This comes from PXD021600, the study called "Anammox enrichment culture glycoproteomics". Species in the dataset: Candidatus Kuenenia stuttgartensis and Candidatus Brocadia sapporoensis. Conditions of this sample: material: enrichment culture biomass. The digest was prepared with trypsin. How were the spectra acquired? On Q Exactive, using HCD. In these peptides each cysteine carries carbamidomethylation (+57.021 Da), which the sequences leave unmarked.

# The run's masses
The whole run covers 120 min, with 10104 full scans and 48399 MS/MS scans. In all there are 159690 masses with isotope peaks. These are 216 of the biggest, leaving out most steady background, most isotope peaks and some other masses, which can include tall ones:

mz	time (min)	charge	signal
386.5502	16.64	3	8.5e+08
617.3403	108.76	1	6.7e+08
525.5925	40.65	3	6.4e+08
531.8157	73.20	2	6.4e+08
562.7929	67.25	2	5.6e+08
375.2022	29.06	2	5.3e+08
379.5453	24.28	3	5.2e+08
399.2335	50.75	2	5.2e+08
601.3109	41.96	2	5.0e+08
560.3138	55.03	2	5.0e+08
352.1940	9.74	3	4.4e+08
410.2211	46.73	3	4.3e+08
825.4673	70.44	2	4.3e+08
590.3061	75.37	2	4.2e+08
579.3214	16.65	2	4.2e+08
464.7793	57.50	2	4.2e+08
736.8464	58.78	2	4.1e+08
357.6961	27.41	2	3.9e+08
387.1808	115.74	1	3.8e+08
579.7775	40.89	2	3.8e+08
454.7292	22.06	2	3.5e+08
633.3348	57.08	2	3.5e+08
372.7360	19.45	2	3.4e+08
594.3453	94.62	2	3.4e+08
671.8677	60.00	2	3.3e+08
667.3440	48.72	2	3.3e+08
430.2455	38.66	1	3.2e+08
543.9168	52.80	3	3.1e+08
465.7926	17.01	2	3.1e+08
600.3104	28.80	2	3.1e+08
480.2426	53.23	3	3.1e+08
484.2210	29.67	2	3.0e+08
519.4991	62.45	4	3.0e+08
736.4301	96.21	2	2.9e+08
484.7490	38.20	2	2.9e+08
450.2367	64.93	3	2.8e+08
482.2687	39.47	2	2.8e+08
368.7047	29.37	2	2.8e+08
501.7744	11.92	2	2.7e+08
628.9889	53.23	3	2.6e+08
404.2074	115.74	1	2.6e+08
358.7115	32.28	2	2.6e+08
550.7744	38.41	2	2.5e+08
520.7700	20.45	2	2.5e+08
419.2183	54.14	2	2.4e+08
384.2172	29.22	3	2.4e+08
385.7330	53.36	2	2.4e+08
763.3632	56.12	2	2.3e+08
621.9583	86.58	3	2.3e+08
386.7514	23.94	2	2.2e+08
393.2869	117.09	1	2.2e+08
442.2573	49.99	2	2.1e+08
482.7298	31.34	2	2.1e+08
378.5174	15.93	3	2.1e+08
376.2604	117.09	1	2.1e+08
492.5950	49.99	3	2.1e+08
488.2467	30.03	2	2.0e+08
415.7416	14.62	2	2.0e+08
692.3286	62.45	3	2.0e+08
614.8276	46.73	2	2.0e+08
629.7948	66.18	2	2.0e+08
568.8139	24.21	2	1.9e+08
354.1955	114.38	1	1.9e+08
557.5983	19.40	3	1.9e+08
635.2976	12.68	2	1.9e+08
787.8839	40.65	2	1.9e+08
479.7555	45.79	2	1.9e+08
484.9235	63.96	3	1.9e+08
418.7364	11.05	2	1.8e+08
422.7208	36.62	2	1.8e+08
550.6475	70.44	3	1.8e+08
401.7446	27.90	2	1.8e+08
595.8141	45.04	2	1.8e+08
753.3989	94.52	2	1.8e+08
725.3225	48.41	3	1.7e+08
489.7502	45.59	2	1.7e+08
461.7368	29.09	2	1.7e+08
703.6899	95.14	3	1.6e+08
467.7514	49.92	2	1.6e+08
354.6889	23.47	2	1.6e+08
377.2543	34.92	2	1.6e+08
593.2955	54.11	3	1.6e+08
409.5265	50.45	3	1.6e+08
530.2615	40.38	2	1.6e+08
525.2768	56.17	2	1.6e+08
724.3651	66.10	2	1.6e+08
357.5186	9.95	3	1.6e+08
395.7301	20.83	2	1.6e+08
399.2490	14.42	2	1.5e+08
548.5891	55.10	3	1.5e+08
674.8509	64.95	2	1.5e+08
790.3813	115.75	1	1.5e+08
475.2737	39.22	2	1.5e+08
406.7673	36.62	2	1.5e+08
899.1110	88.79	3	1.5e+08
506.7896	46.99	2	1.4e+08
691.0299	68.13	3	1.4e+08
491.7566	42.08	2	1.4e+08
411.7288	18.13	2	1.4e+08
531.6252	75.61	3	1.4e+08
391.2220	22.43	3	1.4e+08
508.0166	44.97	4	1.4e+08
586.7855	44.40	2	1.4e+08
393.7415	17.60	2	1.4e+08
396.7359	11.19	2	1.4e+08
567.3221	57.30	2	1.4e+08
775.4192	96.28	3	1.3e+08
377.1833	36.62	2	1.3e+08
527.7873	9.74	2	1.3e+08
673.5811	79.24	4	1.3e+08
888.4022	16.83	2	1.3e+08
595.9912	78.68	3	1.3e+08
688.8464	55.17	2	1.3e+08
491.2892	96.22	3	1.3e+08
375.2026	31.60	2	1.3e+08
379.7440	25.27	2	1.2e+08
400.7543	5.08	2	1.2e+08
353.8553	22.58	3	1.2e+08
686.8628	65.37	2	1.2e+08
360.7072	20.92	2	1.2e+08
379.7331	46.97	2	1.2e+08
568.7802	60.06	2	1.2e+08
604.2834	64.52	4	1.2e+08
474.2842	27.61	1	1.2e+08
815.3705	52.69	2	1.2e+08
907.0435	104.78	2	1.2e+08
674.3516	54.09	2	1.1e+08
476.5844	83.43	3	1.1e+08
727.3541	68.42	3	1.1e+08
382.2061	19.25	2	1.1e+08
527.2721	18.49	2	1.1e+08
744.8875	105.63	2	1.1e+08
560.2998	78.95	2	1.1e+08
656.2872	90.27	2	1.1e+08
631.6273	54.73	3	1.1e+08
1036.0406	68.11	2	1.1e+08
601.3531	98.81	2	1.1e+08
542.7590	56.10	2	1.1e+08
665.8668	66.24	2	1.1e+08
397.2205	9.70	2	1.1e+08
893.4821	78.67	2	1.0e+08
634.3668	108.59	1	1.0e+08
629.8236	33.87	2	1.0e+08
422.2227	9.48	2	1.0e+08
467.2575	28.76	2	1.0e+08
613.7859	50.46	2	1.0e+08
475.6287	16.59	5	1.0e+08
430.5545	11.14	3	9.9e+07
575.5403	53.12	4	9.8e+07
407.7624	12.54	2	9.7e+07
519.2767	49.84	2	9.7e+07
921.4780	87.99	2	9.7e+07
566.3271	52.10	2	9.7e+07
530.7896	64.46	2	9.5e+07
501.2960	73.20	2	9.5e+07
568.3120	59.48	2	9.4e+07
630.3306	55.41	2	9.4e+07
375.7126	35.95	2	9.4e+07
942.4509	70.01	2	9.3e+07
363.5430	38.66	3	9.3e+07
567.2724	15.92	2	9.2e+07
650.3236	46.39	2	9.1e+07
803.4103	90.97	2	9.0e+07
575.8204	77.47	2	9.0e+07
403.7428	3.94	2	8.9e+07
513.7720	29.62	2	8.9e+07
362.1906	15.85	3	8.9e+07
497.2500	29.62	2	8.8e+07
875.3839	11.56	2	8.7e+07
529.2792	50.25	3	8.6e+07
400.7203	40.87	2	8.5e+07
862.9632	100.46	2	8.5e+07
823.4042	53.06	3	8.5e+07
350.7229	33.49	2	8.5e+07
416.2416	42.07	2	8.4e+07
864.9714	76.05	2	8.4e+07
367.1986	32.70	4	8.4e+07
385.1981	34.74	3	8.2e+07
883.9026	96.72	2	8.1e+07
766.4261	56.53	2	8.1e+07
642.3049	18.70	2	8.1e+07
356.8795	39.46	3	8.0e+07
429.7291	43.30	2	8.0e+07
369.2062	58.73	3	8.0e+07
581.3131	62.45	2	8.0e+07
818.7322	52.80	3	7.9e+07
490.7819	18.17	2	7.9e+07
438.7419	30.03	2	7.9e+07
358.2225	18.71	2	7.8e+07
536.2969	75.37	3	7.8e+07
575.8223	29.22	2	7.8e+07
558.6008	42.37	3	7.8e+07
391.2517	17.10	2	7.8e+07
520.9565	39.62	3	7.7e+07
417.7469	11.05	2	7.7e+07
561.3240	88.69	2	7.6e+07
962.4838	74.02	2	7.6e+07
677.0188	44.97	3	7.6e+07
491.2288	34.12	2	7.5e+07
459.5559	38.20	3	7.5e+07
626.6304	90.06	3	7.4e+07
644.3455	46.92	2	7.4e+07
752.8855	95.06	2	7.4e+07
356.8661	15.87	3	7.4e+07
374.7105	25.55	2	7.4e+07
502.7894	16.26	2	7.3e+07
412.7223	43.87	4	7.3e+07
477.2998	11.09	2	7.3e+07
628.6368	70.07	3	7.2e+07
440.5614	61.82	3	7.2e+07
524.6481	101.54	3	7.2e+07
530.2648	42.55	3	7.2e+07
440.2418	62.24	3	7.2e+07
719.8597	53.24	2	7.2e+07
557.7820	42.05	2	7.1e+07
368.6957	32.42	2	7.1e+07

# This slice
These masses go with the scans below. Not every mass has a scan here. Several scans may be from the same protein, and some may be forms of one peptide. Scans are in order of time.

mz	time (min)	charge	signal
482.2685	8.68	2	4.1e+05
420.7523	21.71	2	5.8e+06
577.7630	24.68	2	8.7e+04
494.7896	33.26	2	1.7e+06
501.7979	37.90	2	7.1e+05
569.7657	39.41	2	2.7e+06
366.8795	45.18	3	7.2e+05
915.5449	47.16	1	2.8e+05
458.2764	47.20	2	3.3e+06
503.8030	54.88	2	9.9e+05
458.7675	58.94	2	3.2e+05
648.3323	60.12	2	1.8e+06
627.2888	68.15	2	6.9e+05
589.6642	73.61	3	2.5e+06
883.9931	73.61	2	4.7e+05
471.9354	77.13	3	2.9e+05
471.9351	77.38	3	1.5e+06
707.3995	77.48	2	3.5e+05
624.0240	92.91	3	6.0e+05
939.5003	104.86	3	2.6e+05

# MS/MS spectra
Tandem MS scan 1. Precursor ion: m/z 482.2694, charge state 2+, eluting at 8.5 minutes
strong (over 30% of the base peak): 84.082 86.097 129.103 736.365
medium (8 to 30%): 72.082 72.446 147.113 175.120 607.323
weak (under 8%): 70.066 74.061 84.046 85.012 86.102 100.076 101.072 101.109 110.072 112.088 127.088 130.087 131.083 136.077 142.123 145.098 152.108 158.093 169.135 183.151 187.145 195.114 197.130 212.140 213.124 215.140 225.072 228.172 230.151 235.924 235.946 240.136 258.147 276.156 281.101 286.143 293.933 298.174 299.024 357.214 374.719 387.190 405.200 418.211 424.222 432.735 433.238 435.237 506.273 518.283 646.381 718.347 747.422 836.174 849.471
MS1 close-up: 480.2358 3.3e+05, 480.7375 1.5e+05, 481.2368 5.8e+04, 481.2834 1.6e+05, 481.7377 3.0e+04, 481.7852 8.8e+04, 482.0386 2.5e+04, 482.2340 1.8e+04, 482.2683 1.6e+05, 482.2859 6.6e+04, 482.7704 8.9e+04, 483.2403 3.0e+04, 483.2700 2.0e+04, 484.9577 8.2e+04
Possible identities: {"VKETAPYR": "95%"}
Peak annotations: 70.066 (Imm-P); 72.082 (Imm-V); 74.061 (Imm-T); 84.046 (Imm-E-18); 84.082 (Imm-K-17); 101.109 (Imm-K); 112.088 (Imm-R-17); 136.077 (Imm-Y); 158.093 (y1-17); 175.120 (y1); 228.172 (b2); 357.214 (b3); 418.211 (y3-17); 424.222 (y7-17^2); 432.735 (y7^2); 433.238 (y7^2 iso1); 435.237 (y3); 506.273 (y4); 607.323 (y5); 736.365 (y6)
Probably co-isolated: LTTKIEEK [z=2] - 147.113 (y1); 215.140 (b2); 276.156 (y2); 405.200 (y3); 518.283 (y4); 646.381 (y5); 747.422 (y6)

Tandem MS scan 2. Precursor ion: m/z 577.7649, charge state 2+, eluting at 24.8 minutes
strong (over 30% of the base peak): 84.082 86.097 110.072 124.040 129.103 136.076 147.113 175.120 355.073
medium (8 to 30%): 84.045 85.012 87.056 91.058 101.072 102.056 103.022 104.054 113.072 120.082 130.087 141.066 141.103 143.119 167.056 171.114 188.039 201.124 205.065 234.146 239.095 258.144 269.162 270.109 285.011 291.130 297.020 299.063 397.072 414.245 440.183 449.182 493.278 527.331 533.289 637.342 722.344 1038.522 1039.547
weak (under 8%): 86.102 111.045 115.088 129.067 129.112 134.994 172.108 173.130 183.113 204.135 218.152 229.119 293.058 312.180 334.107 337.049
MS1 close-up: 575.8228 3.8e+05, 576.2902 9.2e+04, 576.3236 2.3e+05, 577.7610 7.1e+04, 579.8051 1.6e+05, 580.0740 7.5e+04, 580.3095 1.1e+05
Possible identities: {"GM[Oxidation]EVNDFAQK": "90%"}
Peak annotations: 84.045 (Imm-E-18); 84.082 (Imm-K-17); 87.056 (Imm-N); 101.072 (Imm-Q); 102.056 (Imm-E); 104.054 (Imm-M); 120.082 (Imm-F); 129.103 (y1-18); 130.087 (y1-17); 141.066 (b2-64); 147.113 (y1); 205.065 (b2); 258.144 (y2-17); 270.109 (b3-64); 334.107 (b3); 493.278 (y4); 722.344 (y6)

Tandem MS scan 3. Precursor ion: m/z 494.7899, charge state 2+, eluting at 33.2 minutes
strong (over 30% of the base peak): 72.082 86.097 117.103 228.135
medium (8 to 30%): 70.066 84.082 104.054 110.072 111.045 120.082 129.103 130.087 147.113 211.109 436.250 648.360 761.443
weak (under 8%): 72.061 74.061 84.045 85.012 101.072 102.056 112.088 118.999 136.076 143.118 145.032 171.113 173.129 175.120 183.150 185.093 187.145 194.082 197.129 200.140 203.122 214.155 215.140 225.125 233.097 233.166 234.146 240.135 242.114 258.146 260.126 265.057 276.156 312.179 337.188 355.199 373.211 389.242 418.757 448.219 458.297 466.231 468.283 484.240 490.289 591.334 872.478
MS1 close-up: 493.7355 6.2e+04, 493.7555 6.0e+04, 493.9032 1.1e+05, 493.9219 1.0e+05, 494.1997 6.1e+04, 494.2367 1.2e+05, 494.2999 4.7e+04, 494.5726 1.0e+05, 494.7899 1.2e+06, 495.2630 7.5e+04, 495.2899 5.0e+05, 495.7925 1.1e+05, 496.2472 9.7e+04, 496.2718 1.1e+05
Possible identities: {"VQLGTTLEK": "99%"}
Peak annotations: 72.082 (Imm-V); 74.061 (Imm-T); 84.045 (Imm-E-18); 84.082 (Imm-K-17); 86.097 (Imm-L/I); 101.072 (Imm-Q); 102.056 (Imm-E); 129.103 (y1-18); 130.087 (y1-17); 143.118 (internal LG-28); 147.113 (y1); 171.113 (internal LG); 187.145 (internal TL-28); 197.129 (internal TL-18); 200.140 (a2); 211.109 (b2-17); 215.140 (internal TL); 228.135 (b2); 242.114 (internal GTT-18); 258.146 (y2-18); 260.126 (internal GTT); 276.156 (y2); 373.211 (internal LGTT); 389.242 (y3); 436.250 (y8-18^2); 490.289 (y4); 591.334 (y5); 648.360 (y6); 761.443 (y7); 872.478 (y8-17)

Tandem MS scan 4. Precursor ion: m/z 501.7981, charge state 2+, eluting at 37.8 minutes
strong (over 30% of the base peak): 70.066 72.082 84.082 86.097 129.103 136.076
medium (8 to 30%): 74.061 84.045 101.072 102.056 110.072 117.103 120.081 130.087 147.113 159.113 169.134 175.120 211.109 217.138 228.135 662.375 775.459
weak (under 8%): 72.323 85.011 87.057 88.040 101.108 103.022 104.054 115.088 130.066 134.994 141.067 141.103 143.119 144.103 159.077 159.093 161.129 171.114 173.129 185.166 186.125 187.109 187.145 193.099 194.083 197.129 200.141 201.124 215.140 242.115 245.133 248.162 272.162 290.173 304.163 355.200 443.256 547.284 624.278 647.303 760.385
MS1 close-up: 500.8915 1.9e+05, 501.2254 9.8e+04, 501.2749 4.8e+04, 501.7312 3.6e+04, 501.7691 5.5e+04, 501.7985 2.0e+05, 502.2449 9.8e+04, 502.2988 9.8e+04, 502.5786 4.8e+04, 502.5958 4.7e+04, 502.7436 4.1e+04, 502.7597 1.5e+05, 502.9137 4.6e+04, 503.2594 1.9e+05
Compared with scan 3, the neutral mass is about 14.02 Da heavier. The peaks in common include that scan's b2 and y1. Shifted by that mass: that scan's y2 to 290.173, y6 to 662.375, y7 to 775.459.
Possible identities: {"VQLGTTLE[Methyl]K": "90%"}
Peak annotations: 72.082 (Imm-V); 74.061 (Imm-T); 84.045 (Imm-Q-17); 84.082 (Imm-K-17); 86.097 (Imm-L/I); 101.072 (Imm-Q); 101.108 (Imm-K); 129.103 (y1-18); 130.087 (y1-17); 147.113 (y1); 200.141 (a2); 211.109 (b2-17); 228.135 (b2); 272.162 (y2-18); 290.173 (y2); 443.256 (y8-18^2); 662.375 (y6); 775.459 (y7)

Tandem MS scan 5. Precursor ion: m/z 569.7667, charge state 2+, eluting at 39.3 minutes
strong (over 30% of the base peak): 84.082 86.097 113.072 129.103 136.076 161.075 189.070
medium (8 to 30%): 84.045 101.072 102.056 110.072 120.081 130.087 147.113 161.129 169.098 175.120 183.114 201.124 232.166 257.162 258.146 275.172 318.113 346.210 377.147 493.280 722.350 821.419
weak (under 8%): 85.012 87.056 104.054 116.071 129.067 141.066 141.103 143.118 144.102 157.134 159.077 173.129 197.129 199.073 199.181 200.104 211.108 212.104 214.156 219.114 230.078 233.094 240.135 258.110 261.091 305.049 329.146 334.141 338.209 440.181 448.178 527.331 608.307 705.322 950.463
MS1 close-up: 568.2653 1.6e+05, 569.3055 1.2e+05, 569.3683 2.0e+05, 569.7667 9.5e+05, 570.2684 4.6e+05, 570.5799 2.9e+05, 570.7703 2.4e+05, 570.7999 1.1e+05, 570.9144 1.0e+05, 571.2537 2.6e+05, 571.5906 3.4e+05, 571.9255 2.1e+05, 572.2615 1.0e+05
Against scan 2, this peptide measures about 16.00 Da lighter. The peaks in common include scan 2's y1, y4 and y6. Shifted by that mass: that scan's b2 to 189.070, b3 to 318.113.
Possible identities: {"GMEVNDFAQK": "99%"}
Peak annotations: 84.045 (Imm-E-18); 84.082 (Imm-K-17); 87.056 (Imm-N); 101.072 (Imm-Q); 102.056 (Imm-E); 104.054 (Imm-M); 120.081 (Imm-F); 129.103 (y1-18); 130.087 (y1-17); 147.113 (y1); 161.075 (a2); 189.070 (b2); 257.162 (y2-18); 258.146 (y2-17); 275.172 (y2); 318.113 (b3); 329.146 (internal VND); 334.141 (internal DFA); 346.210 (y3); 377.147 (internal NDF); 493.280 (y4); 608.307 (y5); 705.322 (y6-17); 722.350 (y6); 821.419 (y7); 950.463 (y8)

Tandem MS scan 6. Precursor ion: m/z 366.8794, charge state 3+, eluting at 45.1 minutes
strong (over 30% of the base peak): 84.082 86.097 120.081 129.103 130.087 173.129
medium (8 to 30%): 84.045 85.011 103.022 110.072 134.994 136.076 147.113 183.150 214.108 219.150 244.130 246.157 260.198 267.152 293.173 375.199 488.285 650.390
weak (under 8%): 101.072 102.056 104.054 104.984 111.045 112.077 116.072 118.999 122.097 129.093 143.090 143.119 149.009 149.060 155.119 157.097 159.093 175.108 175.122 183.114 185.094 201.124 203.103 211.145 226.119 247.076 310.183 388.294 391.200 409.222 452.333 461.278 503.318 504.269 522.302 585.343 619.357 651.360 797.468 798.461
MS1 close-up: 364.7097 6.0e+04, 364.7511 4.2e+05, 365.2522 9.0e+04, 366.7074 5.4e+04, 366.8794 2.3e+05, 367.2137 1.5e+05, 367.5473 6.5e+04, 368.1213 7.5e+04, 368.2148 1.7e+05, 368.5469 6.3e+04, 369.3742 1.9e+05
Possible identities: {"TTVFFDKIK": "99%"}
Peak annotations: 84.082 (Imm-K-17); 86.097 (Imm-L/I); 120.081 (Imm-F); 129.103 (y1-18); 130.087 (y1-17); 147.113 (y1); 175.108 (a2); 185.094 (b2-18); 203.103 (b2); 260.198 (y2); 388.294 (y3); 391.200 (internal FDK); 503.318 (y4); 650.390 (y5)

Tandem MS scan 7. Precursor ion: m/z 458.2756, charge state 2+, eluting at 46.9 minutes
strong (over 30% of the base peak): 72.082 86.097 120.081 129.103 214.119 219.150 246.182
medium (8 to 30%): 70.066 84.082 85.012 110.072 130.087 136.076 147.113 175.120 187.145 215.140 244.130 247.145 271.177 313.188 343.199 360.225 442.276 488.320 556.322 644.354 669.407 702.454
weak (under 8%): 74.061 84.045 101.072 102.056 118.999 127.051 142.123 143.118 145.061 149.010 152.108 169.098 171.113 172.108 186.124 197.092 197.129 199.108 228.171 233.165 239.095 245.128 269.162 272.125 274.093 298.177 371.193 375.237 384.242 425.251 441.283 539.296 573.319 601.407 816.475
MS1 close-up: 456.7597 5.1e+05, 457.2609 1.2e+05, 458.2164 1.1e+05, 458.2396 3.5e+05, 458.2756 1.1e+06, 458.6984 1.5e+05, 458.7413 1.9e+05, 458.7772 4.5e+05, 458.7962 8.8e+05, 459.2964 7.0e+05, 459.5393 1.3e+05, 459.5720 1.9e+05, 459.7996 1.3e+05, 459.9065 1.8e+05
Possible identities: {"VFINGPLR": "99%"}
Peak annotations: 70.066 (Imm-P); 72.082 (Imm-V); 86.097 (Imm-L/I); 120.081 (Imm-F); 175.120 (y1); 219.150 (a2); 247.145 (b2); 271.177 (y2-17); 360.225 (b3); 425.251 (y4-17); 442.276 (y4); 539.296 (y5-17); 556.322 (y5); 669.407 (y6); 816.475 (y7)
Probably co-isolated: LTTLIISR [z=2] - 215.140 (b2); 375.237 (y3); 488.320 (y4); 601.407 (y5); 702.454 (y6)

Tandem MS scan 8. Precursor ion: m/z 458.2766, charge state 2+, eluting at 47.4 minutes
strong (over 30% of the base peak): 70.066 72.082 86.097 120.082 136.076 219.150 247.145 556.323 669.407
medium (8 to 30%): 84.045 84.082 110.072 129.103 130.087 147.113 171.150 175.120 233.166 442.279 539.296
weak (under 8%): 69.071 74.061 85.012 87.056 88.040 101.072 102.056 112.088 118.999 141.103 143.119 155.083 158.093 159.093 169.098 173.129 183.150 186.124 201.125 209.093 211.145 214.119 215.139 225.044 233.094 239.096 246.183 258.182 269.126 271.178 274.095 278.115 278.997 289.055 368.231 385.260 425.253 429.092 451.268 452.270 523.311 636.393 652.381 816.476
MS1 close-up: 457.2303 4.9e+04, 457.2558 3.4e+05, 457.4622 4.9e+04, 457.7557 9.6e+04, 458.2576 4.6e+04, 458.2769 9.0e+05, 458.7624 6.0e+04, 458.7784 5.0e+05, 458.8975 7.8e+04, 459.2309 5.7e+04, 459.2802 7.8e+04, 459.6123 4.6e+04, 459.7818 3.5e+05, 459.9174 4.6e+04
The same precursor as scan 7 and at about the same time. Shared peaks include that scan's b2, y1, y4, y5, y6 and y7.
Possible identities: {"VFINGPLR": "99%"}
Peak annotations: 70.066 (Imm-P); 72.082 (Imm-V); 86.097 (Imm-L/I); 87.056 (Imm-N); 112.088 (Imm-R-17); 120.082 (Imm-F); 155.083 (internal GP); 158.093 (y1-17); 175.120 (y1); 183.150 (internal PL-28); 211.145 (internal PL); 219.150 (a2); 247.145 (b2); 269.126 (internal NGP); 271.178 (y2-17); 368.231 (y3-17); 385.260 (y3); 425.253 (y4-17); 442.279 (y4); 539.296 (y5-17); 556.323 (y5); 652.381 (y6-17); 669.407 (y6); 816.476 (y7)

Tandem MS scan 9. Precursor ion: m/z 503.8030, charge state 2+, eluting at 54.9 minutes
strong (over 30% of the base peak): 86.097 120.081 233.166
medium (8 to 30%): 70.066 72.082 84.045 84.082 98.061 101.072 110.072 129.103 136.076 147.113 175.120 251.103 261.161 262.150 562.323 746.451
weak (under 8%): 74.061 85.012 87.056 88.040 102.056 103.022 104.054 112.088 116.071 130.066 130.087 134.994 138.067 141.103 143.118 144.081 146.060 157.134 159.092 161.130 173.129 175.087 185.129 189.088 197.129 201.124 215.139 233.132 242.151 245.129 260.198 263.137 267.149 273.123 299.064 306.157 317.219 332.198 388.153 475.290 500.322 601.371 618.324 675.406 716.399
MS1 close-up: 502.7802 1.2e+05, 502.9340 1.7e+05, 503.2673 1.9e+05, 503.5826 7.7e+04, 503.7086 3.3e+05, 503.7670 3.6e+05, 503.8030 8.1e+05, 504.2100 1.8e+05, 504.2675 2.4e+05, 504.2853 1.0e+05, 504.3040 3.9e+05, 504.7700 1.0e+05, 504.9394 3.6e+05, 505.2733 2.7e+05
Possible identities: {"FIALSGTGLK": "99%"}
Peak annotations: 74.061 (Imm-T); 84.082 (Imm-K-17); 86.097 (Imm-L/I); 120.081 (Imm-F); 129.103 (y1-18); 130.087 (y1-17); 147.113 (y1); 157.134 (internal IA-28); 173.129 (internal LS-28); 185.129 (internal IA); 201.124 (internal LS); 233.166 (a2); 260.198 (y2); 261.161 (b2); 317.219 (y3); 332.198 (b3); 475.290 (y5); 562.323 (y6); 675.406 (y7); 746.451 (y8)

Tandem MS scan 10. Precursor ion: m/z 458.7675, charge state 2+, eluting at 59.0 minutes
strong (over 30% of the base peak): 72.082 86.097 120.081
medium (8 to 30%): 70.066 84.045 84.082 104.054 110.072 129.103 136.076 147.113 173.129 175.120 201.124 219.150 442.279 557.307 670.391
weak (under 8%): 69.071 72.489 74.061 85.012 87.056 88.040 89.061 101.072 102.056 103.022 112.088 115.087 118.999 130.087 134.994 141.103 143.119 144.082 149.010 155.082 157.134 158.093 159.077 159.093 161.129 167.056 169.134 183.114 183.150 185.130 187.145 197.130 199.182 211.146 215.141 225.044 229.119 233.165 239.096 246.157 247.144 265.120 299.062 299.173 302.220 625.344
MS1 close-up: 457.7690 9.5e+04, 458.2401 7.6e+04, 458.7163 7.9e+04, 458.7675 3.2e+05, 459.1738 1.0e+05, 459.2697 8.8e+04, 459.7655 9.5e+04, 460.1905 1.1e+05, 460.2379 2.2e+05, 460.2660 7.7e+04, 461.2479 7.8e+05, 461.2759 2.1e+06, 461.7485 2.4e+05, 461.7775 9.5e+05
Possible identities: {"VFIN[Deamidated]GPLR": "45%"}
Peak annotations: 70.066 (Imm-P); 72.082 (Imm-V); 86.097 (Imm-L/I); 112.088 (Imm-R-17); 120.081 (Imm-F); 155.082 (internal GP); 158.093 (y1-17); 175.120 (y1); 183.150 (internal PL-28); 201.124 (internal IN[Deamidated]-28); 211.146 (internal PL); 219.150 (a2); 229.119 (internal IN[Deamidated]); 247.144 (b2); 442.279 (y4); 557.307 (y5); 670.391 (y6)

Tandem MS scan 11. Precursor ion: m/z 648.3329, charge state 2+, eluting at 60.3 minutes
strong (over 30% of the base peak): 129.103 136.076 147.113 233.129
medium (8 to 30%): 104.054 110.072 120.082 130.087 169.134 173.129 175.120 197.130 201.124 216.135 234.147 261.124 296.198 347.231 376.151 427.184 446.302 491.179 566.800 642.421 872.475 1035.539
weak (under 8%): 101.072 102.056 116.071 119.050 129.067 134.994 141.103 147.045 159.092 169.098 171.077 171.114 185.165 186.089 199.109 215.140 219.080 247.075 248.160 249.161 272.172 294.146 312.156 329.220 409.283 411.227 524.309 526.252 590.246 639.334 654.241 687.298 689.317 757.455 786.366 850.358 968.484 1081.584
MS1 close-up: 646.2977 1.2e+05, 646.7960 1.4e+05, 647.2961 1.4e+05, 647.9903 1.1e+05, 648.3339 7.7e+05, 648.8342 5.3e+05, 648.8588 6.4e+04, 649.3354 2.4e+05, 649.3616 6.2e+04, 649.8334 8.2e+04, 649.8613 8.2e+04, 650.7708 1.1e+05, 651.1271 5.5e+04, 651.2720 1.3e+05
Possible identities: {"YPYDDPVVLSK": "99%"}
Peak annotations: 129.103 (y1-18); 130.087 (y1-17); 136.076 (Imm-Y); 147.113 (y1); 169.134 (internal PV-28); 173.129 (internal LS-28); 197.130 (internal PV); 201.124 (internal LS); 216.135 (y2-18); 233.129 (a2); 234.147 (y2); 261.124 (b2); 296.198 (internal PVV); 312.156 (internal DPV); 329.220 (y3-18); 347.231 (y3); 376.151 (internal PYD); 409.283 (internal PVVL); 411.227 (internal DPVV); 427.184 (internal DDPV); 446.302 (y4); 491.179 (internal PYDD); 566.800 (y10^2); 642.421 (y6); 654.241 (b5); 687.298 (internal PYDDPV); 757.455 (y7); 850.358 (b7); 872.475 (y8); 1035.539 (y9)

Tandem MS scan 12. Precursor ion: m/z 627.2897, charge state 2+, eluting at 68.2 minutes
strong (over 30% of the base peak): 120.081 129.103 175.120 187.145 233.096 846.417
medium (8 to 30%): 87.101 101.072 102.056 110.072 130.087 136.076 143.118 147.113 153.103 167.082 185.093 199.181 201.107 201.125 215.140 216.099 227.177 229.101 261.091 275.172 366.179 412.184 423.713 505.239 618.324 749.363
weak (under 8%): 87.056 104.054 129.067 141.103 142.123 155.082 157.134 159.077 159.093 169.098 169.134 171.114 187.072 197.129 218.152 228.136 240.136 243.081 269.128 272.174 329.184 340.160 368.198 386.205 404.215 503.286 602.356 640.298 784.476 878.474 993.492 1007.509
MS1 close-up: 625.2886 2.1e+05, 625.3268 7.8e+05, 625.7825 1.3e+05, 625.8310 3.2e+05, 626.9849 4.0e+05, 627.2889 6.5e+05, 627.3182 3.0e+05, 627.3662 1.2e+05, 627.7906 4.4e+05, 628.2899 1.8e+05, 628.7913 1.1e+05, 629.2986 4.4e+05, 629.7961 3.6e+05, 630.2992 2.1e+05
Possible identities: {"EMFPMINTDR": "99%"}
Peak annotations: 87.056 (Imm-N); 102.056 (a1); 104.054 (Imm-M); 120.081 (Imm-F); 175.120 (y1); 233.096 (a2); 243.081 (b2-18); 261.091 (b2); 329.184 (internal INT); 366.179 (y6-18^2); 423.713 (y7^2); 505.239 (y4); 618.324 (y5); 749.363 (y6); 846.417 (y7); 993.492 (y8)
Probably co-isolated: TLEDGEKVEFEVVEGAK [z=3] - 147.113 (y1); 215.140 (b2); 218.152 (y2); 275.172 (y3); 404.215 (y4); 503.286 (y5); 602.356 (y6); 1007.509 (y9)

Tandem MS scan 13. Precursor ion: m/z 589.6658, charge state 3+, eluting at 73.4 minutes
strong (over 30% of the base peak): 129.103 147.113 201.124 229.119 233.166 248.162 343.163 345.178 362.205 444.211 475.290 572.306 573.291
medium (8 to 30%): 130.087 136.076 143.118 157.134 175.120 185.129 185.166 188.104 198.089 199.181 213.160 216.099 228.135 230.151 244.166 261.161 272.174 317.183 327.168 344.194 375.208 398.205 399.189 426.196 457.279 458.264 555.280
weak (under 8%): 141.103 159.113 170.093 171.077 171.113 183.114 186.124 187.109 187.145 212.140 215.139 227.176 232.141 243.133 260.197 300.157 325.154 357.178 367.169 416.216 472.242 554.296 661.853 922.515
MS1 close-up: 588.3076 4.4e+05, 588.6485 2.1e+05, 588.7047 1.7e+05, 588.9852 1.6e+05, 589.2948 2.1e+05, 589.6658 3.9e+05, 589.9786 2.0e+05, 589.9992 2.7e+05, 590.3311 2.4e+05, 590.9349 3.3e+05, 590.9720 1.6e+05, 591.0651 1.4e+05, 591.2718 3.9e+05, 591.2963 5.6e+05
Compared with scan 9, the neutral mass is about 760.38 Da heavier. Recurring here: scan 9's b2, y1 and y2.
Possible identities: {"FIALSGTGLKENEFIK": "90%"}
Peak annotations: 129.103 (y1-18); 130.087 (y1-17); 147.113 (y1); 233.166 (a2); 260.197 (y2); 261.161 (b2); 661.853 (y12^2)

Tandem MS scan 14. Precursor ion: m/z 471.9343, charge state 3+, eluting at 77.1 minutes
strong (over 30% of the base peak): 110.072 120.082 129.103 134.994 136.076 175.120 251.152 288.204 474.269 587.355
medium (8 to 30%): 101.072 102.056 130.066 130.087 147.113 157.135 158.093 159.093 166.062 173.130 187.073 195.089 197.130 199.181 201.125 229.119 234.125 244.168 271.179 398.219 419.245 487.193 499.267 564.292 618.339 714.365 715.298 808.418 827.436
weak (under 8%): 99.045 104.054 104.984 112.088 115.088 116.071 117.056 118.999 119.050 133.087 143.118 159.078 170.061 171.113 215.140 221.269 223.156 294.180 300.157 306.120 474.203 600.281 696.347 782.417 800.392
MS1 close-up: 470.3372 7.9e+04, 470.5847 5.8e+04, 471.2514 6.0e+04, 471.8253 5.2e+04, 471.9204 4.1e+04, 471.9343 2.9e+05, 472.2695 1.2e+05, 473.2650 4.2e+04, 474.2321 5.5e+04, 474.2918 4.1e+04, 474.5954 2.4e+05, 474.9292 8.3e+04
Possible identities: {"LHFTTNLLGELR": "99%"}
Peak annotations: 102.056 (Imm-E); 110.072 (Imm-H); 112.088 (Imm-R-17); 120.082 (Imm-F); 143.118 (internal LG-28); 158.093 (y1-17); 159.078 (internal GE-28); 171.113 (internal LG); 175.120 (y1); 187.073 (internal GE); 223.156 (a2); 251.152 (b2); 271.179 (y2-17); 288.204 (y2); 294.180 (y5^2); 300.157 (internal LGE); 398.219 (b3); 474.269 (y4); 499.267 (b4); 587.355 (y5); 696.347 (b6-18); 714.365 (b6)

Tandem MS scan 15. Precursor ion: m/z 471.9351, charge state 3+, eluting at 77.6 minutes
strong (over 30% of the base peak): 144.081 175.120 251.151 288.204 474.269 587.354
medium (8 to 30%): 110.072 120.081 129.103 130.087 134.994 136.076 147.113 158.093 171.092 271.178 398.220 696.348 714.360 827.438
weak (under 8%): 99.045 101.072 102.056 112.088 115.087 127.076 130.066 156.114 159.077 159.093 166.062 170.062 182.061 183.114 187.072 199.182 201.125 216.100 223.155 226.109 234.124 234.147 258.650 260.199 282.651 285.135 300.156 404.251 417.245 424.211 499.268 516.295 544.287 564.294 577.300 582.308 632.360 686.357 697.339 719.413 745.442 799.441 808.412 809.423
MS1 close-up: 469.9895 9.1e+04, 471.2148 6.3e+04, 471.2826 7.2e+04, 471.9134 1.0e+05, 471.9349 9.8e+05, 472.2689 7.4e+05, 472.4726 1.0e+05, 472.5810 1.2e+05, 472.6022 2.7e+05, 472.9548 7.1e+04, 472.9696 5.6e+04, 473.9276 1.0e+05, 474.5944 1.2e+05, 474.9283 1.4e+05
Same precursor as scan 14 and at about the same time. Recurring here: scan 14's b2, b3, b4, b6, y1, y2, y4 and y5.
Possible identities: {"LHFTTNLLGELR": "99%"}
Peak annotations: 102.056 (Imm-E); 110.072 (Imm-H); 112.088 (Imm-R-17); 120.081 (Imm-F); 158.093 (y1-17); 159.077 (internal GE-28); 175.120 (y1); 187.072 (internal GE); 216.100 (internal TN); 223.155 (a2); 251.151 (b2); 271.178 (y2-17); 285.135 (internal HF); 288.204 (y2); 300.156 (internal LGE); 398.220 (b3); 417.245 (y3); 474.269 (y4); 499.268 (b4); 582.308 (b5-18); 587.354 (y5); 696.348 (b6-18); 697.339 (b6-17); 714.360 (b6); 827.438 (b7)

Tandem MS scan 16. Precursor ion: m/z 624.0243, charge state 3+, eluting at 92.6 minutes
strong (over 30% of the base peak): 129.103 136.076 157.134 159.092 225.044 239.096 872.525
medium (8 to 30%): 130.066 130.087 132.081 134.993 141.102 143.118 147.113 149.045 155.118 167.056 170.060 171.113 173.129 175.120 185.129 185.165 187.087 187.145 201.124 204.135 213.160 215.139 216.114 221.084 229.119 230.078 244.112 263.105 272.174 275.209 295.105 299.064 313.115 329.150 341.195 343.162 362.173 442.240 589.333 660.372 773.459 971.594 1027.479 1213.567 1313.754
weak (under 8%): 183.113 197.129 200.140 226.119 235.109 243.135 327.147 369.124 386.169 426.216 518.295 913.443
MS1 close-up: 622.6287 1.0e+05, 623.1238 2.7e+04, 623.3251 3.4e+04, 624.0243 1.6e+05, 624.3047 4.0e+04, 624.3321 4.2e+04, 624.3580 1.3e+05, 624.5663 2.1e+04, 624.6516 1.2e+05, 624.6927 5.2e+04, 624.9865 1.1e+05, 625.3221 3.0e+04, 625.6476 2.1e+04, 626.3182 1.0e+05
Possible identities: {"IGWTVNDIVVLAAQDKK": "99%"}
Peak annotations: 129.103 (y1-18); 130.087 (y1-17); 143.118 (a2); 147.113 (y1); 159.092 (Imm-W); 171.113 (b2); 275.209 (y2); 329.150 (internal VND); 343.162 (internal NDI); 386.169 (internal AAQD); 518.295 (y4); 589.333 (y5); 660.372 (y6); 773.459 (y7); 872.525 (y8); 971.594 (y9); 1313.754 (y12)
Probably co-isolated: AIFDVLWNDENLTHGK [z=3] - 185.129 (b2); 204.135 (y2); 341.195 (y3); 442.240 (y4); 913.443 (y8); 1027.479 (y9); 1213.567 (y10)

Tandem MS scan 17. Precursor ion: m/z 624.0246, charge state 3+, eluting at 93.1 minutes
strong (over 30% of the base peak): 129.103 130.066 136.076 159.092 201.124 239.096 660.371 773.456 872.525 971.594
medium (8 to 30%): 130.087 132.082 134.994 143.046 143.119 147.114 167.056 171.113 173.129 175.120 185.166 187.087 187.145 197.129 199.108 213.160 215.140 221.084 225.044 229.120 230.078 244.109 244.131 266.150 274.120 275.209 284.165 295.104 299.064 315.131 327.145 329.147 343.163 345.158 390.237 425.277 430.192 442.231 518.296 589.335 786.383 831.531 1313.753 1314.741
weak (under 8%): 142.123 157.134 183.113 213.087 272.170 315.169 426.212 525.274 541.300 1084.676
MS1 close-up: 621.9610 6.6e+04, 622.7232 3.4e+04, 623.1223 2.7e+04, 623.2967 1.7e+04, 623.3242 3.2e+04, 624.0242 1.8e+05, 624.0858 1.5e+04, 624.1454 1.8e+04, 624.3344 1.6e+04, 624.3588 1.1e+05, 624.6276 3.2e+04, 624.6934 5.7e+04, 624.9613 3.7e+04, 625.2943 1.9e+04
The same precursor as scan 16 and at about the same time. The peaks in common include scan 16's y2, y4, y5, y6, y7, y8, y9 and y12.
Possible identities: {"IGWTVNDIVVLAAQDKK": "99%"}
Peak annotations: 129.103 (y1-18); 130.087 (y1-17); 143.119 (a2); 147.114 (y1); 159.092 (Imm-W); 171.113 (b2); 275.209 (y2); 315.131 (internal AQD); 315.169 (internal TVN); 327.145 (internal GWT-18); 329.147 (internal VND); 343.163 (internal NDI); 345.158 (internal GWT); 390.237 (y3); 430.192 (internal TVND); 442.231 (internal VNDI); 518.296 (y4); 589.335 (y5); 660.371 (y6); 773.456 (y7); 786.383 (b7); 872.525 (y8); 971.594 (y9); 1084.676 (y10); 1313.753 (y12)

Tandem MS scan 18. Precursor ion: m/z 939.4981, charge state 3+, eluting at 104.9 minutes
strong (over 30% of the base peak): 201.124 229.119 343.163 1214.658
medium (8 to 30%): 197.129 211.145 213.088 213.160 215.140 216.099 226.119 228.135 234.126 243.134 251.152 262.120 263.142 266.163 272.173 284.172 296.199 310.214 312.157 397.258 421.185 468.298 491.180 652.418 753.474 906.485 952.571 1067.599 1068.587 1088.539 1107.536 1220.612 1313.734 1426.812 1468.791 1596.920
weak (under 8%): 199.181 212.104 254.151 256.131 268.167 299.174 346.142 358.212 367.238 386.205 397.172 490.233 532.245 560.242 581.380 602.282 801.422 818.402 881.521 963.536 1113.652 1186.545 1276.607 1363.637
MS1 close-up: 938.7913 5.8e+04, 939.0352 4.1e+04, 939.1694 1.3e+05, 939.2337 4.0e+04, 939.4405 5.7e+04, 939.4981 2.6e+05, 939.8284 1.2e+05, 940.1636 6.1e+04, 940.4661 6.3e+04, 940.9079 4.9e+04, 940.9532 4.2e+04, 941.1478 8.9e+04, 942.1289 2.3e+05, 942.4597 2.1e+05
Possible identities: {"DINFGQDTLSQGILVFDAQTALAIHK with an M+1 precursor": "98%"}
Peak annotations: 197.129 (internal TL-18); 201.124 (a2); 213.160 (internal LV); 215.140 (internal TL); 216.099 (internal SQ); 228.135 (internal IN); 229.119 (b2); 234.126 (internal NF-28); 251.152 (internal IH); 262.120 (internal NF); 266.163 (y2-18); 284.172 (y2); 299.174 (internal QGI); 343.163 (b3); 386.205 (internal LSQG); 397.258 (y3); 468.298 (y4); 490.233 (b4); 581.380 (y5); 652.418 (y6); 753.474 (y7); 881.521 (y8); 952.571 (y9); 1067.599 (y10); 1214.658 (y11); 1313.734 (y12); 1426.812 (y13); 1596.920 (y15)

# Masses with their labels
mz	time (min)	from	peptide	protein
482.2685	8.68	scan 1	VKETAPYR	NqrA
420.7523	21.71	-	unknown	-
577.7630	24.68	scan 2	GM[Oxidation]EVNDFAQK	NqrA
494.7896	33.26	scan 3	VQLGTTLEK	NqrA
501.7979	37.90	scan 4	VQLGTTLE[Methyl]K	NqrA
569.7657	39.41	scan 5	GMEVNDFAQK	NqrA
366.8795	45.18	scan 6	TTVFFDKIK	NqrA
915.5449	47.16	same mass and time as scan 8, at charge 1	VFINGPLR	NqrA
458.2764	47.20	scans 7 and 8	VFINGPLR	NqrA
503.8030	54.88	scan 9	FIALSGTGLK	NqrA
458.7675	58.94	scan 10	VFIN[Deamidated]GPLR (only a guess)	NqrA, if the peptide is right
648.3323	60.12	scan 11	YPYDDPVVLSK	NqrA
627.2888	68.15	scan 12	EMFPMINTDR	NqrA
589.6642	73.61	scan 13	FIALSGTGLKENEFIK	NqrA
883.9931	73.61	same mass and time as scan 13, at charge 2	FIALSGTGLKENEFIK	NqrA
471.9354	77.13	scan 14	LHFTTNLLGELR	NqrA
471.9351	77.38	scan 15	LHFTTNLLGELR	NqrA
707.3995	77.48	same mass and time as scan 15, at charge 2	LHFTTNLLGELR	NqrA
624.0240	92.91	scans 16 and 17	IGWTVNDIVVLAAQDKK	NqrA
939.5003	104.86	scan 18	DINFGQDTLSQGILVFDAQTALAIHK with an M+1 precursor	NqrA

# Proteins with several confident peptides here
- Scans 1, 2, 3, 4, 5, 6, 7, 8, 9, 11, 12, 13, 14, 15, 16, 17 and 18: 12 peptides of Similar to Na(+)-translocating NADH-quinone reductase subunit A (NqrA, Q1Q240, Kuenenia stuttgartiensis). These scans cover residues 75-83, 129-139, 145-170, 182-206 and 212-276 of its 348 residues. Scan 10 may belong here too.